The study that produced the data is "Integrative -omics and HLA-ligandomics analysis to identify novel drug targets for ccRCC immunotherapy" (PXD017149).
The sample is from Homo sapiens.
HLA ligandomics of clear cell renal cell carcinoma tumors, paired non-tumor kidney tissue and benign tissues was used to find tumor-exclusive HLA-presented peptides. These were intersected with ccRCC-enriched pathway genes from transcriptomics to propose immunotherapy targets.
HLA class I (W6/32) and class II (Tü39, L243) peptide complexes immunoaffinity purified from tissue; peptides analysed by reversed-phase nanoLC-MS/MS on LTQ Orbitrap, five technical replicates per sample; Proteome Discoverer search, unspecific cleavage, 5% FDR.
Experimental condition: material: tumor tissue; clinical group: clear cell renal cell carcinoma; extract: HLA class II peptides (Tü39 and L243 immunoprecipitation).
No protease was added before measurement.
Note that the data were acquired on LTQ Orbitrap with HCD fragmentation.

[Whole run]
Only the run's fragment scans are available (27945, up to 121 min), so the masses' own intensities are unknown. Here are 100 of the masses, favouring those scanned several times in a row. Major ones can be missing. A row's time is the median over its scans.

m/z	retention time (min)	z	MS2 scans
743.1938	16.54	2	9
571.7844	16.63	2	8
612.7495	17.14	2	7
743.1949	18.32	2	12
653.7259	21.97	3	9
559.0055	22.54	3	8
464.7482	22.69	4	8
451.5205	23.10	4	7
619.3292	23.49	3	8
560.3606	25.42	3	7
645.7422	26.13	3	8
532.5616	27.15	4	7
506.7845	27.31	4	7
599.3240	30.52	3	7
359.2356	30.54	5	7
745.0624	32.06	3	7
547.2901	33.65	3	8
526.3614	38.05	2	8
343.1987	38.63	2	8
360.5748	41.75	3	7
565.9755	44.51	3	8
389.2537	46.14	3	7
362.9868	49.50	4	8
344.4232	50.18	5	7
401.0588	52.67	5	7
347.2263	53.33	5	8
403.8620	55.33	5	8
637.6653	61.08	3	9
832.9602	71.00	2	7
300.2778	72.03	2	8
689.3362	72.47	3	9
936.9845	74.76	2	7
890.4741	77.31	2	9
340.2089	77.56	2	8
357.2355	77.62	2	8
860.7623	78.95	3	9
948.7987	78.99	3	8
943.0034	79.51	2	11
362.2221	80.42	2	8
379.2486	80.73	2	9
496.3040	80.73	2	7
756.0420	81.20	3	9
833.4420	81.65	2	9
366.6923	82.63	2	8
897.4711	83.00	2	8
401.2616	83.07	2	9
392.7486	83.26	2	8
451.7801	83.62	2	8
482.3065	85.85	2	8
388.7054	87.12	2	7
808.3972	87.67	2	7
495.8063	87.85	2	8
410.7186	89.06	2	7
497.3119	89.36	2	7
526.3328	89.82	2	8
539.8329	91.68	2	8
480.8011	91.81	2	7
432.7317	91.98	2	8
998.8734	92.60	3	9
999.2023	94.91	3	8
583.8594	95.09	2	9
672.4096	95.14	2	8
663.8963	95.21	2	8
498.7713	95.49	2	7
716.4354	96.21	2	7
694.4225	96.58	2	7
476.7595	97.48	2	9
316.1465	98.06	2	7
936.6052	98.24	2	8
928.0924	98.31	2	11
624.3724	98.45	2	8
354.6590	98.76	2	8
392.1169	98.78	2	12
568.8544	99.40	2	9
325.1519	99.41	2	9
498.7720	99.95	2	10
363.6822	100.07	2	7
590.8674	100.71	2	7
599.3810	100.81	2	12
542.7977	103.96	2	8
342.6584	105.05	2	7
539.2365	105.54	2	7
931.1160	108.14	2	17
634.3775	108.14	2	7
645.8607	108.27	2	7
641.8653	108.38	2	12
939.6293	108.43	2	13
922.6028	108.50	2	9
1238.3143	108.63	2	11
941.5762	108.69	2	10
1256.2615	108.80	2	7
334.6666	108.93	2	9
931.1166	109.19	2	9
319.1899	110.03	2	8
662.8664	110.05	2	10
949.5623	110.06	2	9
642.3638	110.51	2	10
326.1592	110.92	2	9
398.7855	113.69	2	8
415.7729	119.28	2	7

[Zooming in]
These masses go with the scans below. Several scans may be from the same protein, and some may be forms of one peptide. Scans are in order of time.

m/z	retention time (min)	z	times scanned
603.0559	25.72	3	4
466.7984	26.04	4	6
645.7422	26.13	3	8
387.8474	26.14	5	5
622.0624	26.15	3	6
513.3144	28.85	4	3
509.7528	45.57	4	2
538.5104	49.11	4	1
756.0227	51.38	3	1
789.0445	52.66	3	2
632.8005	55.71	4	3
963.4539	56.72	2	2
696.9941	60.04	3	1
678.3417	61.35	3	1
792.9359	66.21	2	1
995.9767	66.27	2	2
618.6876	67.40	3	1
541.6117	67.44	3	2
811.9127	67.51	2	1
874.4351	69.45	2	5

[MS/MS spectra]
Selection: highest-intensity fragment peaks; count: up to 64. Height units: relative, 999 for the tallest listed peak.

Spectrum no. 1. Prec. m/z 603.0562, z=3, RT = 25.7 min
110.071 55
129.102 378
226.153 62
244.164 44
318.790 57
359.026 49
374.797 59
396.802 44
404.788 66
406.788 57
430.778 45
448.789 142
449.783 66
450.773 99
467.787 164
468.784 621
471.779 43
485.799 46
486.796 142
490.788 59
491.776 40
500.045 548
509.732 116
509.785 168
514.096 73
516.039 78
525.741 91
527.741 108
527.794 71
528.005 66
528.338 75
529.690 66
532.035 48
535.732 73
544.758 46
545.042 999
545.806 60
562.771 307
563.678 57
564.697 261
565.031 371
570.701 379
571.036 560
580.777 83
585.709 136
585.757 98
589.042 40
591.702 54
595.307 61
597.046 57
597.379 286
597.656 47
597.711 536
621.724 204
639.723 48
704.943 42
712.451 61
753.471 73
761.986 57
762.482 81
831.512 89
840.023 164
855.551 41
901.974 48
Ions assigned:
244.164 → y2 +KP
712.451 → y12 2+
761.986 → y13 2+ +V
840.023 → y15 2+ +GV
226.153 → y2-H2O
753.471 → y13-NH3 2+
831.512 → y15-NH3 2+
597.046 → p-H2O 3+
597.379 → p-NH3 3+
597.711 → p-NH3 3+ isotope
762.482 → y13 2+ isotope
Matches:
#1 KGVVVVIKRRSGQRKP - highly likely

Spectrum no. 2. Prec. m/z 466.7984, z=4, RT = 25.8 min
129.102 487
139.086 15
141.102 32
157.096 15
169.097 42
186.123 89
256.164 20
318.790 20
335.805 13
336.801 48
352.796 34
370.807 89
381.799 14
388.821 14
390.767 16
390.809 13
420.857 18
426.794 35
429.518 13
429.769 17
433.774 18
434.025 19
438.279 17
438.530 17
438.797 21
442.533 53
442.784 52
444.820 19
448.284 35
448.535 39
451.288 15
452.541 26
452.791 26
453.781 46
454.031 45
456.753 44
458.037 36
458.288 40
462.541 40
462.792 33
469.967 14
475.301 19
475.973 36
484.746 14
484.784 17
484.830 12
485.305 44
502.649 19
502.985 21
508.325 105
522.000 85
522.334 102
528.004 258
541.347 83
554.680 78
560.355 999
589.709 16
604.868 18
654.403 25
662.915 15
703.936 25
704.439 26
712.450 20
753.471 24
Ions assigned:
662.915 → y11 2+
712.450 → y12 2+ +V
475.301 → y12 3+
508.325 → y13 3+ +V
541.347 → y14 3+ +V
560.355 → y15 3+ +G
452.541 → y16 4+ +K
186.123 → b2 +GK
604.868 → y10-NH3 2+
654.403 → y11-NH3 2+
703.936 → y12-NH3 2+
753.471 → y13-NH3 2+
169.097 → b2-NH3
522.334 → b6-H2O
462.541 → p-NH3 4+
129.102 → internal-GV-CO
157.096 → internal-GV
256.164 → internal-GVV
452.791 → y16 4+ isotope
462.792 → p-NH3 4+ isotope
704.439 → y12-NH3 2+ isotope
Matches:
#1 GKGVVVVIKRRSGQRKP - highly likely

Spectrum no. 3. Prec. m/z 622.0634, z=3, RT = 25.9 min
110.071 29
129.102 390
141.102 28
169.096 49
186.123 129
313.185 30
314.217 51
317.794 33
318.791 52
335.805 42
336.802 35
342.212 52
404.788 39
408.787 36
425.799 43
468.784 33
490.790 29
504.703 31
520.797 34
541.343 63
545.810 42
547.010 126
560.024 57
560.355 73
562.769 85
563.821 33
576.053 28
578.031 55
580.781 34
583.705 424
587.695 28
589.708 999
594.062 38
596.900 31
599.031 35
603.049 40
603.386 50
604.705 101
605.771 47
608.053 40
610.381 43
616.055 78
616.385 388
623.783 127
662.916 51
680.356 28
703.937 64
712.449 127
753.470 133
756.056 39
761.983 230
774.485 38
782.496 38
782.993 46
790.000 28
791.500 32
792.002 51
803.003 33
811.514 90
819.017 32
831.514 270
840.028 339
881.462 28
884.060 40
The same neutral mass as scan 2, in a different charge state and at about the same time. The peaks in common include that scan's b2, y11 2+, y12 2+, y14 3+ and y15 3+.
Ions assigned:
662.916 → y11 2+
712.449 → y12 2+ +V
761.983 → y13 2+ +V
811.514 → y14 2+ +V
541.343 → y14 3+
840.028 → y15 2+ +G
560.355 → y15 3+
603.049 → y16 3+ +K
186.123 → b2 +GK
342.212 → b4 +GV
596.900 → b11 2+
703.937 → y12-NH3 2+
753.470 → y13-NH3 2+
803.003 → y14-NH3 2+
831.514 → y15-NH3 2+
169.096 → b2-NH3
314.217 → a4
616.055 → p-H2O 3+
616.385 → p-NH3 3+
603.386 → y16 3+ isotope
Matches:
#1 GKGVVVVIKRRSGQRKP - highly likely

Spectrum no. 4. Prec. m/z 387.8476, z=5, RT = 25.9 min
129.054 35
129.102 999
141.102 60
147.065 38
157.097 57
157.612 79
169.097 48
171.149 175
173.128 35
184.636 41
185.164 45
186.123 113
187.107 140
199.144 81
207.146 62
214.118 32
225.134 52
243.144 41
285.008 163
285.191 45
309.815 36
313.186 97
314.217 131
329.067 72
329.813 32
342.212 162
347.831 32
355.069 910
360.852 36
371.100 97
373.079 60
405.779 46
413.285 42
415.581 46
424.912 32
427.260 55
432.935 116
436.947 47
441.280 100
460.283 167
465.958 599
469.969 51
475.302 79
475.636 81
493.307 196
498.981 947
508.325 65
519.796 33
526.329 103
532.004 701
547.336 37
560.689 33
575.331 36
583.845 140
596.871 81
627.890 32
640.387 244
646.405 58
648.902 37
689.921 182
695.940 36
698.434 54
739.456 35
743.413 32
Against scan 3, the neutral mass is about 71.03 Da heavier. The peaks in common include that scan's b2 and b4. Moved by the same mass, divided by the ion's charge: scan 3's y11 2+ to 698.434 (y12 2+ here).
Ions assigned:
187.107 → y2 +PA
743.413 → y7
648.902 → y11 2+
432.935 → y11 3+
698.434 → y12 2+ +V
465.958 → y12 3+
498.981 → y13 3+ +V
532.004 → y14 3+ +V
186.123 → b2 +GK
243.144 → b3 +G
342.212 → b4 +V
441.280 → b5 +V
519.796 → y9-NH3 2+
583.845 → y10-NH3 2+
640.387 → y11-NH3 2+
689.921 → y12-NH3 2+
739.456 → y13-NH3 2+
169.097 → b2-NH3
225.134 → b3-H2O
314.217 → a4
413.285 → a5
129.102 → internal-GV-CO
157.097 → internal-GV
171.149 → internal-VV-CO
199.144 → internal-VV
285.191 → internal-KGV
Matches:
#1 GKGVVVVIKRRSGQRKPA - highly likely

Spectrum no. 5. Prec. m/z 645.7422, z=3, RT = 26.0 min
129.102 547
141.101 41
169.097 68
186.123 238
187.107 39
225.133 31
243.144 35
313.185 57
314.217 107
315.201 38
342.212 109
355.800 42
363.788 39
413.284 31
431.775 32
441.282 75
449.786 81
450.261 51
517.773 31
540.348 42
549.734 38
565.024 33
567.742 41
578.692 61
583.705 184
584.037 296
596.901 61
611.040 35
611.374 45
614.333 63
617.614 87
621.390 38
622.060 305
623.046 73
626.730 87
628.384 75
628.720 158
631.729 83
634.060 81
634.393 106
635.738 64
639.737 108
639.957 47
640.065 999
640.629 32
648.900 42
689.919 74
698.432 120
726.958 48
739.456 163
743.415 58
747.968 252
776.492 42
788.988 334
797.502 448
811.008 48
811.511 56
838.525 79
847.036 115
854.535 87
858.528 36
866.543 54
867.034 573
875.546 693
Same neutral mass as scan 4, in a different charge state and at about the same time. The peaks in common include scan 4's b2, b3, b4, b5, y2, y7, y11 2+ and y12 2+.
Ions assigned:
187.107 → y2 +PA
315.201 → y3 +K
743.415 → y7
450.261 → y8 2+ +R
648.900 → y11 2+ +IKR
698.432 → y12 2+ +V
747.968 → y13 2+ +V
797.502 → y14 2+ +V
847.036 → y15 2+ +V
565.024 → y15 3+
875.546 → y16 2+ +G
584.037 → y16 3+
626.730 → y17 3+ +K
186.123 → b2 +GK
243.144 → b3 +G
342.212 → b4 +V
441.282 → b5 +V
540.348 → b6 +V
596.901 → b11 2+
811.008 → b15 2+
689.919 → y12-NH3 2+
739.456 → y13-NH3 2+
788.988 → y14-NH3 2+
838.525 → y15-NH3 2+
867.034 → y16-NH3 2+
169.097 → b2-NH3
225.133 → b3-H2O
866.543 → b16-NH3 2+
314.217 → a4
413.284 → a5
639.737 → p-H2O 3+
640.065 → p-NH3 3+
811.511 → b15 2+ isotope
Matches:
#1 GKGVVVVIKRRSGQRKPA - almost certain

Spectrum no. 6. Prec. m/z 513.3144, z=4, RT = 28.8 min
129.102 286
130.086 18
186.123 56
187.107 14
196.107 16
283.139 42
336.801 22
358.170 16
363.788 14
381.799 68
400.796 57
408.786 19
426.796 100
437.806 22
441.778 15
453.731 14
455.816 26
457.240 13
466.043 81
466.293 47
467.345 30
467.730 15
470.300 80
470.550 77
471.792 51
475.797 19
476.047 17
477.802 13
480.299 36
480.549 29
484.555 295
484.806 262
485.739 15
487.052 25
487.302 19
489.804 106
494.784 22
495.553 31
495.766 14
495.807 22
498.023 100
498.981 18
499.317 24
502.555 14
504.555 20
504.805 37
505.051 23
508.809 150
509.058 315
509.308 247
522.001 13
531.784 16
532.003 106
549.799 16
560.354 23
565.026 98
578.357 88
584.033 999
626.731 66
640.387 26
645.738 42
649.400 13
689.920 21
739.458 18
Relative to scan 5, the neutral mass is about 115.02 Da heavier. The peaks in common include scan 5's y2, y15 3+, y16 3+ and y17 3+. Moved by the same mass: that scan's b3 to 358.170 (b4 here), b4 to 457.240 (b5 here).
Ions assigned:
187.107 → y2 +PA
498.981 → y13 3+
532.003 → y14 3+ +V
565.026 → y15 3+ +V
584.033 → y16 3+ +G
626.731 → y17 3+ +K
470.300 → y17 4+
645.738 → y18 3+ +G
484.555 → y18 4+
358.170 → b4
457.240 → b5 +V
640.387 → y11-NH3 2+
689.920 → y12-NH3 2+
739.458 → y13-NH3 2+
283.139 → b3-H2O
489.804 → b10-NH3 2+
508.809 → p-H2O 4+
509.058 → p-NH3 4+
186.123 → internal-GK
470.550 → y17 4+ isotope
484.806 → y18 4+ isotope
499.317 → y13 3+ isotope
509.308 → p-NH3 4+ isotope
Matches:
#1 DGKGVVVVIKRRSGQRKPA - highly likely

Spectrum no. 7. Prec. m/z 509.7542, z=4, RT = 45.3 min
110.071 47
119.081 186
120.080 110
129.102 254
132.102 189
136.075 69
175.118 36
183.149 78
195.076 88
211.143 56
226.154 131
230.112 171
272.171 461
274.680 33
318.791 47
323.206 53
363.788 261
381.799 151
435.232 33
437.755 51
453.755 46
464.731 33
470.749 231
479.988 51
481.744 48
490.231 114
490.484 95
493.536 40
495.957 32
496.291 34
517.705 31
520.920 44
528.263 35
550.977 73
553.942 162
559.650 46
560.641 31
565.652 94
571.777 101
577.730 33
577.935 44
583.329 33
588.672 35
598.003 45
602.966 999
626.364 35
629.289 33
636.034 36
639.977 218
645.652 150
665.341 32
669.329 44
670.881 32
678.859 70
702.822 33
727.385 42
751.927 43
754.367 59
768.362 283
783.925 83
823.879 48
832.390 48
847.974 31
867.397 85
Ions assigned:
175.118 → y1 +R
272.171 → y2 +P
435.232 → y8 2+
470.749 → y9 2+ +A
528.263 → y10 2+ +D
571.777 → y11 2+ +S
629.289 → y12 2+ +D
702.822 → y13 2+ +F
520.920 → y14 3+ +R
553.942 → y15 3+ +V
602.966 → y16 3+ +F
645.652 → y17 3+ +Q
230.112 → b2 +TQ
120.080 → Imm-F
Matches:
#1 TQFVRFDSDAASPRGEPR - almost certain

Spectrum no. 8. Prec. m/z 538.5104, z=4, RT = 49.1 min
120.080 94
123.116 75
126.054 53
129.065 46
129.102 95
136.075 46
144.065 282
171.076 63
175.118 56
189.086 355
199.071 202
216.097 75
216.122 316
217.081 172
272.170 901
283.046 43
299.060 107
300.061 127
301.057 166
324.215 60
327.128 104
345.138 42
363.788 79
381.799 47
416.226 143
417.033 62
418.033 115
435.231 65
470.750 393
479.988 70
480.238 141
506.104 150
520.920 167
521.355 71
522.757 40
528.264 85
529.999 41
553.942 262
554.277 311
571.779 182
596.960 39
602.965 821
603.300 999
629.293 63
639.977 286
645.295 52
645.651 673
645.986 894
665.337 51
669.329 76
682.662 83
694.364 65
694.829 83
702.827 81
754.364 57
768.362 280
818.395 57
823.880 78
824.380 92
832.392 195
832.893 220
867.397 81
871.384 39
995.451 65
Compared with scan 7, the neutral mass is about 115.02 Da heavier. Shared peaks include that scan's y10 2+, y11 2+, y12 2+, y13 2+, y14 3+, y15 3+, y16 3+ and y17 3+. Shifted by that mass: scan 7's b2 to 345.138 (b3 here).
Ions assigned:
175.118 → y1 +R
272.170 → y2 +P
435.231 → y8 2+
470.750 → y9 2+ +A
528.264 → y10 2+ +D
571.779 → y11 2+ +S
629.293 → y12 2+ +D
702.827 → y13 2+ +F
520.920 → y14 3+ +R
553.942 → y15 3+ +V
602.965 → y16 3+ +F
645.651 → y17 3+ +Q
217.081 → b2 +DT
345.138 → b3 +Q
694.364 → y6-NH3
199.071 → b2-H2O
327.128 → b3-H2O
867.397 → b16-NH3 2+
189.086 → a2
120.080 → Imm-F
554.277 → y15 3+ isotope
603.300 → y16 3+ isotope
645.986 → y17 3+ isotope
Matches:
#1 DTQFVRFDSDAASPRGEPR - almost certain

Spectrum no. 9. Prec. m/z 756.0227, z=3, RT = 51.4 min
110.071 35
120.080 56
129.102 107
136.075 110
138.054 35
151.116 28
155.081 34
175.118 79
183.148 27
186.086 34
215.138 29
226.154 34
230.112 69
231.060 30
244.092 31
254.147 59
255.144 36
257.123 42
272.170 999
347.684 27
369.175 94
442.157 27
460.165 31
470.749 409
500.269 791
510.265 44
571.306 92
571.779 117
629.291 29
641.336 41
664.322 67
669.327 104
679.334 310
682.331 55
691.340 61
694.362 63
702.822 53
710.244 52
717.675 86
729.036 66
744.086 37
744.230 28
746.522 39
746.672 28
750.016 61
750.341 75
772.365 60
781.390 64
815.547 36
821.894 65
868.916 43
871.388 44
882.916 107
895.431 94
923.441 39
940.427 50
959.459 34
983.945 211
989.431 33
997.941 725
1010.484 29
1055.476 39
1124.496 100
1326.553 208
Relative to scan 8, this peptide measures about 115.03 Da heavier. The peaks in common include scan 8's y1, y2, y9 2+, y11 2+, y12 2+ and y13 2+. Moved by the same mass: scan 8's b3 to 460.165 (b4 here).
Ions assigned:
175.118 → y1 +R
272.170 → y2 +P
470.749 → y9 2+
571.779 → y11 2+ +SD
629.291 → y12 2+ +D
702.822 → y13 2+ +F
679.334 → y18 3+
717.675 → y19 3+ +D
231.060 → b2 +DD
460.165 → b4 +TQ
1124.496 → b9
1326.553 → b11 +SD
997.941 → b18 2+
255.144 → y2-NH3
694.362 → y6-NH3
347.684 → y6-NH3 2+
781.390 → y7-NH3
772.365 → y14-NH3 2+
821.894 → y15-NH3 2+
895.431 → y16-NH3 2+
959.459 → y17-NH3 2+
442.157 → b4-H2O
989.431 → b18-NH3 2+
750.016 → p-H2O 3+
750.341 → p-NH3 3+
230.112 → internal-TQ
120.080 → Imm-F
Matches:
#1 DDTQFVRFDSDAASPRGEPR - highly likely

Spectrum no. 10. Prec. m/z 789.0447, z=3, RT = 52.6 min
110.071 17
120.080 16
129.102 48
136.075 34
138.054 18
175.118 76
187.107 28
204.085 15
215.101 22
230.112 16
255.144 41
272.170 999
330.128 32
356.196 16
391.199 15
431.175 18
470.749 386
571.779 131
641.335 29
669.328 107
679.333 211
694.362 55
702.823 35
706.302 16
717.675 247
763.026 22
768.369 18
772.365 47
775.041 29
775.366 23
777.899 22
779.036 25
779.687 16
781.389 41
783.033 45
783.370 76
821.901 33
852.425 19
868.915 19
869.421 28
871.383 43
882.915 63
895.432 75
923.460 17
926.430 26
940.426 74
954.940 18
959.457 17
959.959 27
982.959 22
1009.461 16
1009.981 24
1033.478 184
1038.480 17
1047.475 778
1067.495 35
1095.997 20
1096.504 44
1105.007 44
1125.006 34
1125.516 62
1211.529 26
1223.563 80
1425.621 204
Against scan 9, the neutral mass is about 99.07 Da heavier. Recurring here: scan 9's y1, y2, y9 2+, y11 2+, y13 2+, y18 3+ and y19 3+. Moved by the same mass, divided by the ion's charge: that scan's b2 to 330.128 (b3 here), b9 to 1223.563 (b10 here), b11 to 1425.621 (b12 here), b18 2+ to 1047.475 (b19 2+ here).
Ions assigned:
175.118 → y1 +R
272.170 → y2 +P
356.196 → y6 2+
470.749 → y9 2+ +AAS
571.779 → y11 2+ +SD
702.823 → y13 2+ +FD
679.333 → y18 3+
717.675 → y19 3+ +D
215.101 → b2 +VD
330.128 → b3 +D
431.175 → b4 +T
706.302 → b6 +QF
1223.563 → b10
1425.621 → b12 +SD
982.959 → b18 2+
1047.475 → b19 2+ +E
1095.997 → b20 2+ +P
255.144 → y2-NH3
694.362 → y6-NH3
781.389 → y7-NH3
391.199 → y7-NH3 2+
852.425 → y8-NH3
923.460 → y9-NH3
1125.516 → y11-NH3
772.365 → y14-NH3 2+
821.901 → y15-NH3 2+
895.432 → y16-NH3 2+
959.457 → y17-NH3 2+
1009.981 → y18-NH3 2+
1067.495 → y19-NH3 2+
1125.006 → y20-NH3 2+
187.107 → a2
783.033 → p-H2O 3+
783.370 → p-NH3 3+
230.112 → internal-TQ
120.080 → Imm-F
959.959 → y17-NH3 2+ isotope
1096.504 → b20 2+ isotope
Matches:
#1 VDDTQFVRFDSDAASPRGEPR - almost certain

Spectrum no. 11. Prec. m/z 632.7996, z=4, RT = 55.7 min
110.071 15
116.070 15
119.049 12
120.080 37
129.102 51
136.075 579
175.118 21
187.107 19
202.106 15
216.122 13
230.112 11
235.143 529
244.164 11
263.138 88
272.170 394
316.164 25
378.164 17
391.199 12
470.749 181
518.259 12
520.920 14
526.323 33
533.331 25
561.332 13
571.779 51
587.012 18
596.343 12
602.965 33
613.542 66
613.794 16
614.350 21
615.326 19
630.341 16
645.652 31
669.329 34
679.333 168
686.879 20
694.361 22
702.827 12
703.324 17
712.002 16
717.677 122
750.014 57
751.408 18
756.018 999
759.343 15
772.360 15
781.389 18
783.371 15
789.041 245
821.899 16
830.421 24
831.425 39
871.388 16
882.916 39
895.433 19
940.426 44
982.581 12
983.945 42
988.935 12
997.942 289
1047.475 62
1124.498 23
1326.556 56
Compared with scan 10, the neutral mass is about 163.06 Da heavier. Shared peaks include scan 10's y1, y2, y9 2+, y11 2+, y13 2+, y18 3+ and y19 3+. Shifted by that mass: scan 10's b2 to 378.164 (b3 here).
Ions assigned:
175.118 → y1 +R
272.170 → y2 +P
470.749 → y9 2+
571.779 → y11 2+ +SD
702.827 → y13 2+ +FD
520.920 → y14 3+ +R
602.965 → y16 3+ +FV
645.652 → y17 3+ +Q
679.333 → y18 3+ +T
717.677 → y19 3+ +D
756.018 → y20 3+ +D
789.041 → y21 3+ +V
263.138 → b2 +YV
378.164 → b3 +D
694.361 → y6-NH3
781.389 → y7-NH3
391.199 → y7-NH3 2+
772.360 → y14-NH3 2+
821.899 → y15-NH3 2+
895.433 → y16-NH3 2+
235.143 → a2
230.112 → internal-TQ
120.080 → Imm-F
136.075 → Imm-Y
703.324 → y13 2+ isotope
Matches:
#1 YVDDTQFVRFDSDAASPRGEPR - almost certain

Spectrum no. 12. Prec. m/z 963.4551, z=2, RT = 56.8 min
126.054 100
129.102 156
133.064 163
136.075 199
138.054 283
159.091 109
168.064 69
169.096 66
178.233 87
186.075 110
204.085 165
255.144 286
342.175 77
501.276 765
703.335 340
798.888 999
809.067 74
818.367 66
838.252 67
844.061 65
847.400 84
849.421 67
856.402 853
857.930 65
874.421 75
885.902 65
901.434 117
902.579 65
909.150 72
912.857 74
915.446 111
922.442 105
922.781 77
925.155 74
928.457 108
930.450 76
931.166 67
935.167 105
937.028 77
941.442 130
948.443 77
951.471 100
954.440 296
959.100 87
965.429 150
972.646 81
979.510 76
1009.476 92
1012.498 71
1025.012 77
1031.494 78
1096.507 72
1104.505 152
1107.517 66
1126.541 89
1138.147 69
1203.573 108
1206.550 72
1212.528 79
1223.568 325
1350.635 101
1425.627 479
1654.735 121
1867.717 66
Ions assigned:
501.276 → y5
703.335 → y7 +SD
818.367 → y8 +D
965.429 → y9 +F
798.888 → y14 2+
856.402 → y15 2+ +D
1223.568 → b10
1425.627 → b12 +SD
1654.735 → b15 +AAS
255.144 → y2-NH3
342.175 → y3-NH3
1104.505 → y10-NH3
1203.573 → y11-NH3
1350.635 → y12-NH3
847.400 → y15-H2O 2+
1206.550 → b10-NH3
954.440 → p-H2O 2+
Matches:
#1 VDDTQFVRFDSDAASPR - highly likely

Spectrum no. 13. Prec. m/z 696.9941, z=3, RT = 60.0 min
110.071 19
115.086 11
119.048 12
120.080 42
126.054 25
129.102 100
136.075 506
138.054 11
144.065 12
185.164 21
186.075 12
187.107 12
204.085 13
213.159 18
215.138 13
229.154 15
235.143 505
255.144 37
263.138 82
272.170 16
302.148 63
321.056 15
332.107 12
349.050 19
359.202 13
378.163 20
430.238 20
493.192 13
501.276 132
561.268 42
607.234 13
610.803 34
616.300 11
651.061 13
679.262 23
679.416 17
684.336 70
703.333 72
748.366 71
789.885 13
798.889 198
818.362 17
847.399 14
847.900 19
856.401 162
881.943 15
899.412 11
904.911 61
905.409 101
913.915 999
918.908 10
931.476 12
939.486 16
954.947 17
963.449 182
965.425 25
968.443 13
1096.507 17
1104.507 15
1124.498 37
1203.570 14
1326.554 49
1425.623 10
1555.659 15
Against scan 12, the neutral mass is about 163.06 Da heavier. The peaks in common include scan 12's y5, y7, y8, y9, y14 2+ and y15 2+.
Ions assigned:
272.170 → y2 +PR
359.202 → y3 +S
430.238 → y4 +A
501.276 → y5 +A
616.300 → y6 +D
703.333 → y7 +S
818.362 → y8 +D
965.425 → y9 +F
561.268 → y10 2+ +R
610.803 → y11 2+ +V
684.336 → y12 2+ +F
748.366 → y13 2+ +Q
798.889 → y14 2+ +T
856.401 → y15 2+ +D
913.915 → y16 2+ +D
963.449 → y17 2+ +V
263.138 → b2 +YV
378.163 → b3 +D
493.192 → b4 +D
255.144 → y2-NH3
1104.507 → y10-NH3
1203.570 → y11-NH3
789.885 → y14-H2O 2+
847.399 → y15-H2O 2+
904.911 → y16-H2O 2+
905.409 → y16-NH3 2+
235.143 → a2
332.107 → internal-DDT
120.080 → Imm-F
136.075 → Imm-Y
847.900 → y15-H2O 2+ isotope
Matches:
#1 YVDDTQFVRFDSDAASPR - almost certain

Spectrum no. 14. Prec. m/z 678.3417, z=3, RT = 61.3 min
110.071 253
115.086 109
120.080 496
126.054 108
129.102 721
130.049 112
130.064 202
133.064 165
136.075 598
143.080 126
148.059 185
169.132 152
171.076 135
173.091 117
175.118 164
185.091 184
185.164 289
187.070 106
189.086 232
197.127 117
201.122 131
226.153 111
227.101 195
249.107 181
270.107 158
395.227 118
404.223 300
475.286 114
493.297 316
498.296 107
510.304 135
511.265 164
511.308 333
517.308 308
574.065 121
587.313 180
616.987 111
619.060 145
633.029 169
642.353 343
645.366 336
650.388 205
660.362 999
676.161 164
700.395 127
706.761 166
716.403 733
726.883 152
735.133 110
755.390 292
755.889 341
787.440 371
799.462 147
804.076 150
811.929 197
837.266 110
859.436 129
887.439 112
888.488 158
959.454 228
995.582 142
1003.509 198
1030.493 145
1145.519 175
Ions assigned:
175.118 → y1 +R
404.223 → y3 +TQ
517.308 → y4 +I
645.366 → y5 +Q
716.403 → y6 +A
787.440 → y7 +A
888.488 → y8 +T
1003.509 → y9 +D
959.454 → b8
1030.493 → b9 +A
1145.519 → b10 +D
Matches:
#1 EDLRSWTAADTAAQITQR - almost certain

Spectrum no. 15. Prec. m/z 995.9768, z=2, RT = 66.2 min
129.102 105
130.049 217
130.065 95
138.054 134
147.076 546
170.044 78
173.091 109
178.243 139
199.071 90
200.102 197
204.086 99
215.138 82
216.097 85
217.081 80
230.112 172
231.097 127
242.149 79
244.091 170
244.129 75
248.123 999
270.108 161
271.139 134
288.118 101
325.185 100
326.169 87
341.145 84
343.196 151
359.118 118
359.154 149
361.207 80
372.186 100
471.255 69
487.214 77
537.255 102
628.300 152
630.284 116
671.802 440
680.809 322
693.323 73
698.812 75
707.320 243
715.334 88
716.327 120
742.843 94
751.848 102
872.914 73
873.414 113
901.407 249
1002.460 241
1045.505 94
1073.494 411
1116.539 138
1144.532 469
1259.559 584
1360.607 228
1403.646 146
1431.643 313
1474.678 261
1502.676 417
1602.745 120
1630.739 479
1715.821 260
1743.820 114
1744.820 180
Ions assigned:
147.076 → y1 +Q
248.123 → y2 +T
361.207 → y3 +I
244.091 → b2 +NE
359.118 → b3 +D
628.300 → b5 +LR
715.334 → b6 +S
901.407 → b7 +W
1002.460 → b8 +T
1073.494 → b9 +A
537.255 → b9 2+
1144.532 → b10 +A
1259.559 → b11 +D
630.284 → b11 2+
1360.607 → b12 +T
680.809 → b12 2+
1431.643 → b13 +A
716.327 → b13 2+
1502.676 → b14 +A
751.848 → b14 2+
1630.739 → b15 +Q
1743.820 → b16 +I
130.049 → y1-NH3
230.112 → y2-H2O
231.097 → y2-NH3
343.196 → y3-H2O
471.255 → y4-H2O
671.802 → b12-H2O 2+
707.320 → b13-H2O 2+
742.843 → b14-H2O 2+
216.097 → a2
873.414 → a7
1045.505 → a9
1116.539 → a10
1403.646 → a13
1474.678 → a14
1602.745 → a15
1715.821 → a16
173.091 → internal-TA
199.071 → internal-DT-H2O
200.102 → internal-AQ
215.138 → internal-IT
217.081 → internal-DT
242.149 → internal-QI
244.129 → internal-TAA
270.108 → internal-ADT-H2O
271.139 → internal-AAQ
288.118 → internal-ADT
359.154 → internal-TAAD
372.186 → internal-TAAQ
1744.820 → b16 isotope
Matches:
#1 NEDLRSWTAADTAAQITQ - almost certain

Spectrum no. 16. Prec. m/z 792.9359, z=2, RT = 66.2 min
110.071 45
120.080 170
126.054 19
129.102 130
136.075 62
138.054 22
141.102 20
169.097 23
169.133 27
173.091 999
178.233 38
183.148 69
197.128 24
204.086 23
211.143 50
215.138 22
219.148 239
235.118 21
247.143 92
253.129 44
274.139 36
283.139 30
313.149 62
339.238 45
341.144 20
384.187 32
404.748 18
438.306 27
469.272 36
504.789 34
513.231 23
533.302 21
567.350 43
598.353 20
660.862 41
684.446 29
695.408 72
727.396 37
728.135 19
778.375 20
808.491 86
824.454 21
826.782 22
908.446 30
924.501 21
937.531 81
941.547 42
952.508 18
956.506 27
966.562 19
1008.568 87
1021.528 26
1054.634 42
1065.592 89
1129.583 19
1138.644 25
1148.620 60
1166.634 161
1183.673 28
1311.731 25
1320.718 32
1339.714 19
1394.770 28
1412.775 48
Ions assigned:
173.091 → y2 +PG
274.139 → y3 +T
247.143 → b2 +FV
684.446 → b6
941.547 → b8 +EQ
1054.634 → b9 +I
1183.673 → b10 +E
1311.731 → b12 +AG
1412.775 → b13 +T
313.149 → y4-H2O
384.187 → y5-H2O
513.231 → y6-H2O
1320.718 → y13-H2O
660.862 → y13-H2O 2+
1166.634 → b10-NH3
1394.770 → b13-H2O
219.148 → a2
169.133 → internal-VP-CO
183.148 → internal-PI-CO
197.128 → internal-VP
211.143 → internal-PI
339.238 → internal-PIK
438.306 → internal-VPIK
567.350 → internal-PIKVE
695.408 → internal-PIKVEQ
120.080 → Imm-F
Matches:
#1 FVPIKVEQIEAGTPG - almost certain

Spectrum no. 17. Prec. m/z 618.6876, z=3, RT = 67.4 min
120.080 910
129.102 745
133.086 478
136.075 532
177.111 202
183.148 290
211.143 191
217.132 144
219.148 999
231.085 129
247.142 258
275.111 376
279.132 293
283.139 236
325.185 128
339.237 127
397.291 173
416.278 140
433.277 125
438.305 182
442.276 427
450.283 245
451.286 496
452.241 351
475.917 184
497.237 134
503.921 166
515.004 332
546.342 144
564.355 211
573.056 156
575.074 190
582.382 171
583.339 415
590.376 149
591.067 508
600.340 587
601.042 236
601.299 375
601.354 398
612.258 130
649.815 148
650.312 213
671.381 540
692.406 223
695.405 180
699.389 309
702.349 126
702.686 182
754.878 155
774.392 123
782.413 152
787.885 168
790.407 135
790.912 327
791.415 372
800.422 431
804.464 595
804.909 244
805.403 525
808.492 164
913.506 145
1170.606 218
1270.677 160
Ions assigned:
442.276 → y4
600.340 → y6 +GT
671.381 → y7 +A
800.422 → y8 +E
913.506 → y9 +I
1170.606 → y11 +EQ
699.389 → y13 2+ +KV
804.464 → y15 2+ +PI
247.142 → b2 +FV
782.413 → y8-H2O
219.148 → a2
339.237 → internal-PIK
438.305 → internal-VPIK
695.405 → internal-PIKVEQ
120.080 → Imm-F
Matches:
#1 FVPIKVEQIEAGTPGRL - almost certain

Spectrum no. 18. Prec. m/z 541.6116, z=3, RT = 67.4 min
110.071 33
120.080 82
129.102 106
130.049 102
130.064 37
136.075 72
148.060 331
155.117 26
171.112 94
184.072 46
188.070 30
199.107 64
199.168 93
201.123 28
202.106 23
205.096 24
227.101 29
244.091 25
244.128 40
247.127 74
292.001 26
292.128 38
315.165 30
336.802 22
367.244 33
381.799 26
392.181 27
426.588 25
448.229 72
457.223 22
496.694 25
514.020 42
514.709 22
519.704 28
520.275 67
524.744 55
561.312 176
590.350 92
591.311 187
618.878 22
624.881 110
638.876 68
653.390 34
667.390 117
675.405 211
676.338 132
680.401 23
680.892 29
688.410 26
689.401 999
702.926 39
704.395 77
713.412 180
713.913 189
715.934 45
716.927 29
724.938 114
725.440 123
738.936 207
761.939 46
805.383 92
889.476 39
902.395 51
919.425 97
Ions assigned:
205.096 → y1 +W
292.128 → y2 +S
448.229 → y3 +R
561.312 → y4 +L
676.338 → y5 +D
805.383 → y6 +E
919.425 → y7 +N
244.128 → b2 +KD
520.275 → b4 +YI
591.311 → b5 +A
704.395 → b6 +L
902.395 → y7-NH3
227.101 → b2-NH3
392.181 → internal-DYI
136.075 → Imm-Y
Matches:
#1 KDYIALNEDLRSW - about even
#2 KDYLALNEDLRSW - about even

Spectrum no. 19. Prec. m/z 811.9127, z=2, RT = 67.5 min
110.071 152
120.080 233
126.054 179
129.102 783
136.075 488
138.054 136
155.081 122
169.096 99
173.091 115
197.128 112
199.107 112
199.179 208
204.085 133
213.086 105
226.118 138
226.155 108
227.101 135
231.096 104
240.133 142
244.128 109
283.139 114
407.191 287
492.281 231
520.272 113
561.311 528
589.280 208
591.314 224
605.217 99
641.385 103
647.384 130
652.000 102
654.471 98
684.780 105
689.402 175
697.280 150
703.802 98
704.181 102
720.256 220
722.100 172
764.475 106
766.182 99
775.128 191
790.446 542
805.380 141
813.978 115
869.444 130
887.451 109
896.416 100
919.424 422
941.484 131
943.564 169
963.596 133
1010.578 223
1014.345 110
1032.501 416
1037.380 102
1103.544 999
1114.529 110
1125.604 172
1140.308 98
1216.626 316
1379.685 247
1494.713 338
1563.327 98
Ions assigned:
561.311 → y4
805.380 → y6 +ED
919.424 → y7 +N
1032.501 → y8 +L
1103.544 → y9 +A
1216.626 → y10 +I
1379.685 → y11 +Y
1494.713 → y12 +D
244.128 → b2 +KD
407.191 → b3 +Y
520.272 → b4 +I
591.314 → b5 +A
226.118 → b2-H2O
227.101 → b2-NH3
492.281 → a4
136.075 → Imm-Y
Matches:
#1 KDYIALNEDLRSW - about even
#2 KDYLALNEDLRSW - about even

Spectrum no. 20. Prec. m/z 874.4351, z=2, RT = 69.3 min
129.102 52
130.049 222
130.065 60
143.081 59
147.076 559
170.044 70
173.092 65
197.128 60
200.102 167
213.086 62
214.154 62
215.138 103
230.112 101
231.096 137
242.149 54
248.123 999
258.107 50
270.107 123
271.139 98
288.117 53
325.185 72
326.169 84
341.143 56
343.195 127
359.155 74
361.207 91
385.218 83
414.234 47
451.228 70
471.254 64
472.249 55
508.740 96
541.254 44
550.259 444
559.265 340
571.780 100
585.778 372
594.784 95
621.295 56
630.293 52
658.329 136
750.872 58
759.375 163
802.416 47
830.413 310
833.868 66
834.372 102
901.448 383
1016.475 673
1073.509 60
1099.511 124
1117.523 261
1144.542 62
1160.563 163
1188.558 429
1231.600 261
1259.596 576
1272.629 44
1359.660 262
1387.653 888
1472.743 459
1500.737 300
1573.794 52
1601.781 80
Compared with scan 15, this peptide measures about 243.08 Da lighter. Recurring here: that scan's y1, y2 and y3. Moved by the same mass: scan 15's b5 to 385.218 (b3 here), b6 to 472.249 (b4 here), b7 to 658.329 (b5 here), b8 to 759.375 (b6 here), b9 to 830.413 (b7 here).
Ions assigned:
147.076 → y1 +Q
248.123 → y2 +T
361.207 → y3 +I
385.218 → b3 +DLR
472.249 → b4 +S
658.329 → b5 +W
759.375 → b6 +T
830.413 → b7 +A
901.448 → b8 +A
451.228 → b8 2+
1016.475 → b9 +D
508.740 → b9 2+
1117.523 → b10 +T
559.265 → b10 2+
1188.558 → b11 +A
594.784 → b11 2+
1259.596 → b12 +A
1387.653 → b13 +Q
1500.737 → b14 +I
750.872 → b14 2+
1601.781 → b15 +T
130.049 → y1-NH3
230.112 → y2-H2O
231.096 → y2-NH3
343.195 → y3-H2O
471.254 → y4-H2O
1073.509 → y11-NH3
1099.511 → b10-H2O
550.259 → b10-H2O 2+
585.778 → b11-H2O 2+
621.295 → b12-H2O 2+
802.416 → a7
1160.563 → a11
1231.600 → a12
1359.660 → a13
1472.743 → a14
1573.794 → a15
143.081 → internal-AA
173.092 → internal-TA
197.128 → internal-IT-H2O
200.102 → internal-AQ
214.154 → internal-QI-CO
215.138 → internal-IT
242.149 → internal-QI
258.107 → internal-AAD
270.107 → internal-ADT-H2O
271.139 → internal-AAQ
288.117 → internal-ADT
359.155 → internal-TAAD
414.234 → internal-AQIT
Matches:
#1 DLRSWTAADTAAQITQ - almost certain

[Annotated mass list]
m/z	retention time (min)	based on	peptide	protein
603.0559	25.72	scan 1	KGVVVVIKRRSGQRKP	RPL28
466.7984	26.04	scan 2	GKGVVVVIKRRSGQRKP	RPL28
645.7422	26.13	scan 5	GKGVVVVIKRRSGQRKPA	RPL28
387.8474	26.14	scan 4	GKGVVVVIKRRSGQRKPA	RPL28
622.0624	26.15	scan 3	GKGVVVVIKRRSGQRKP	RPL28
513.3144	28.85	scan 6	DGKGVVVVIKRRSGQRKPA	RPL28
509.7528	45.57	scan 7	TQFVRFDSDAASPRGEPR	HLA-C
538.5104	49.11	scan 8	DTQFVRFDSDAASPRGEPR	HLA-C
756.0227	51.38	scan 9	DDTQFVRFDSDAASPRGEPR	HLA-C
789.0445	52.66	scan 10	VDDTQFVRFDSDAASPRGEPR	HLA-C
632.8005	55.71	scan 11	YVDDTQFVRFDSDAASPRGEPR	HLA-C
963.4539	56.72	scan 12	VDDTQFVRFDSDAASPR	HLA-C (or a close relative)
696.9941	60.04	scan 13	YVDDTQFVRFDSDAASPR	HLA-C (or a close relative)
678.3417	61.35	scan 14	EDLRSWTAADTAAQITQR	HLA-C (or a close relative)
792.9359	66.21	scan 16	FVPIKVEQIEAGTPG	TXNRD1
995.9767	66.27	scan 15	NEDLRSWTAADTAAQITQ	HLA-C (or a close relative)
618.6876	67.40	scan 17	FVPIKVEQIEAGTPGRL	TXNRD1
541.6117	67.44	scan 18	KDYIALNEDLRSW (I or L uncertain)	HLA-C (or a close relative)
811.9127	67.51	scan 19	KDYIALNEDLRSW (I or L uncertain)	HLA-C (or a close relative)
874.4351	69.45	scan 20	DLRSWTAADTAAQITQ	HLA-C (or a close relative)

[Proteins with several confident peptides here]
- Scans 1, 2, 3, 4, 5 and 6: 4 peptides of Large ribosomal subunit protein eL28 (RPL28, P46779). These scans cover residues 56-74 of its 137 residues.
- Scans 7, 8, 9, 10, 11, 12, 13, 14, 15, 18, 19 and 20: 11 peptides of HLA class I histocompatibility antigen, C alpha chain (HLA-C, P10321). These scans cover residues 51-72 and 145-169 of its 366 residues. 6 of the peptides could also come from a close relative.
- Scans 16 and 17: 2 peptides of Thioredoxin reductase 1, cytoplasmic (TXNRD1, Q16881). These scans cover residues 401-417 of its 649 residues.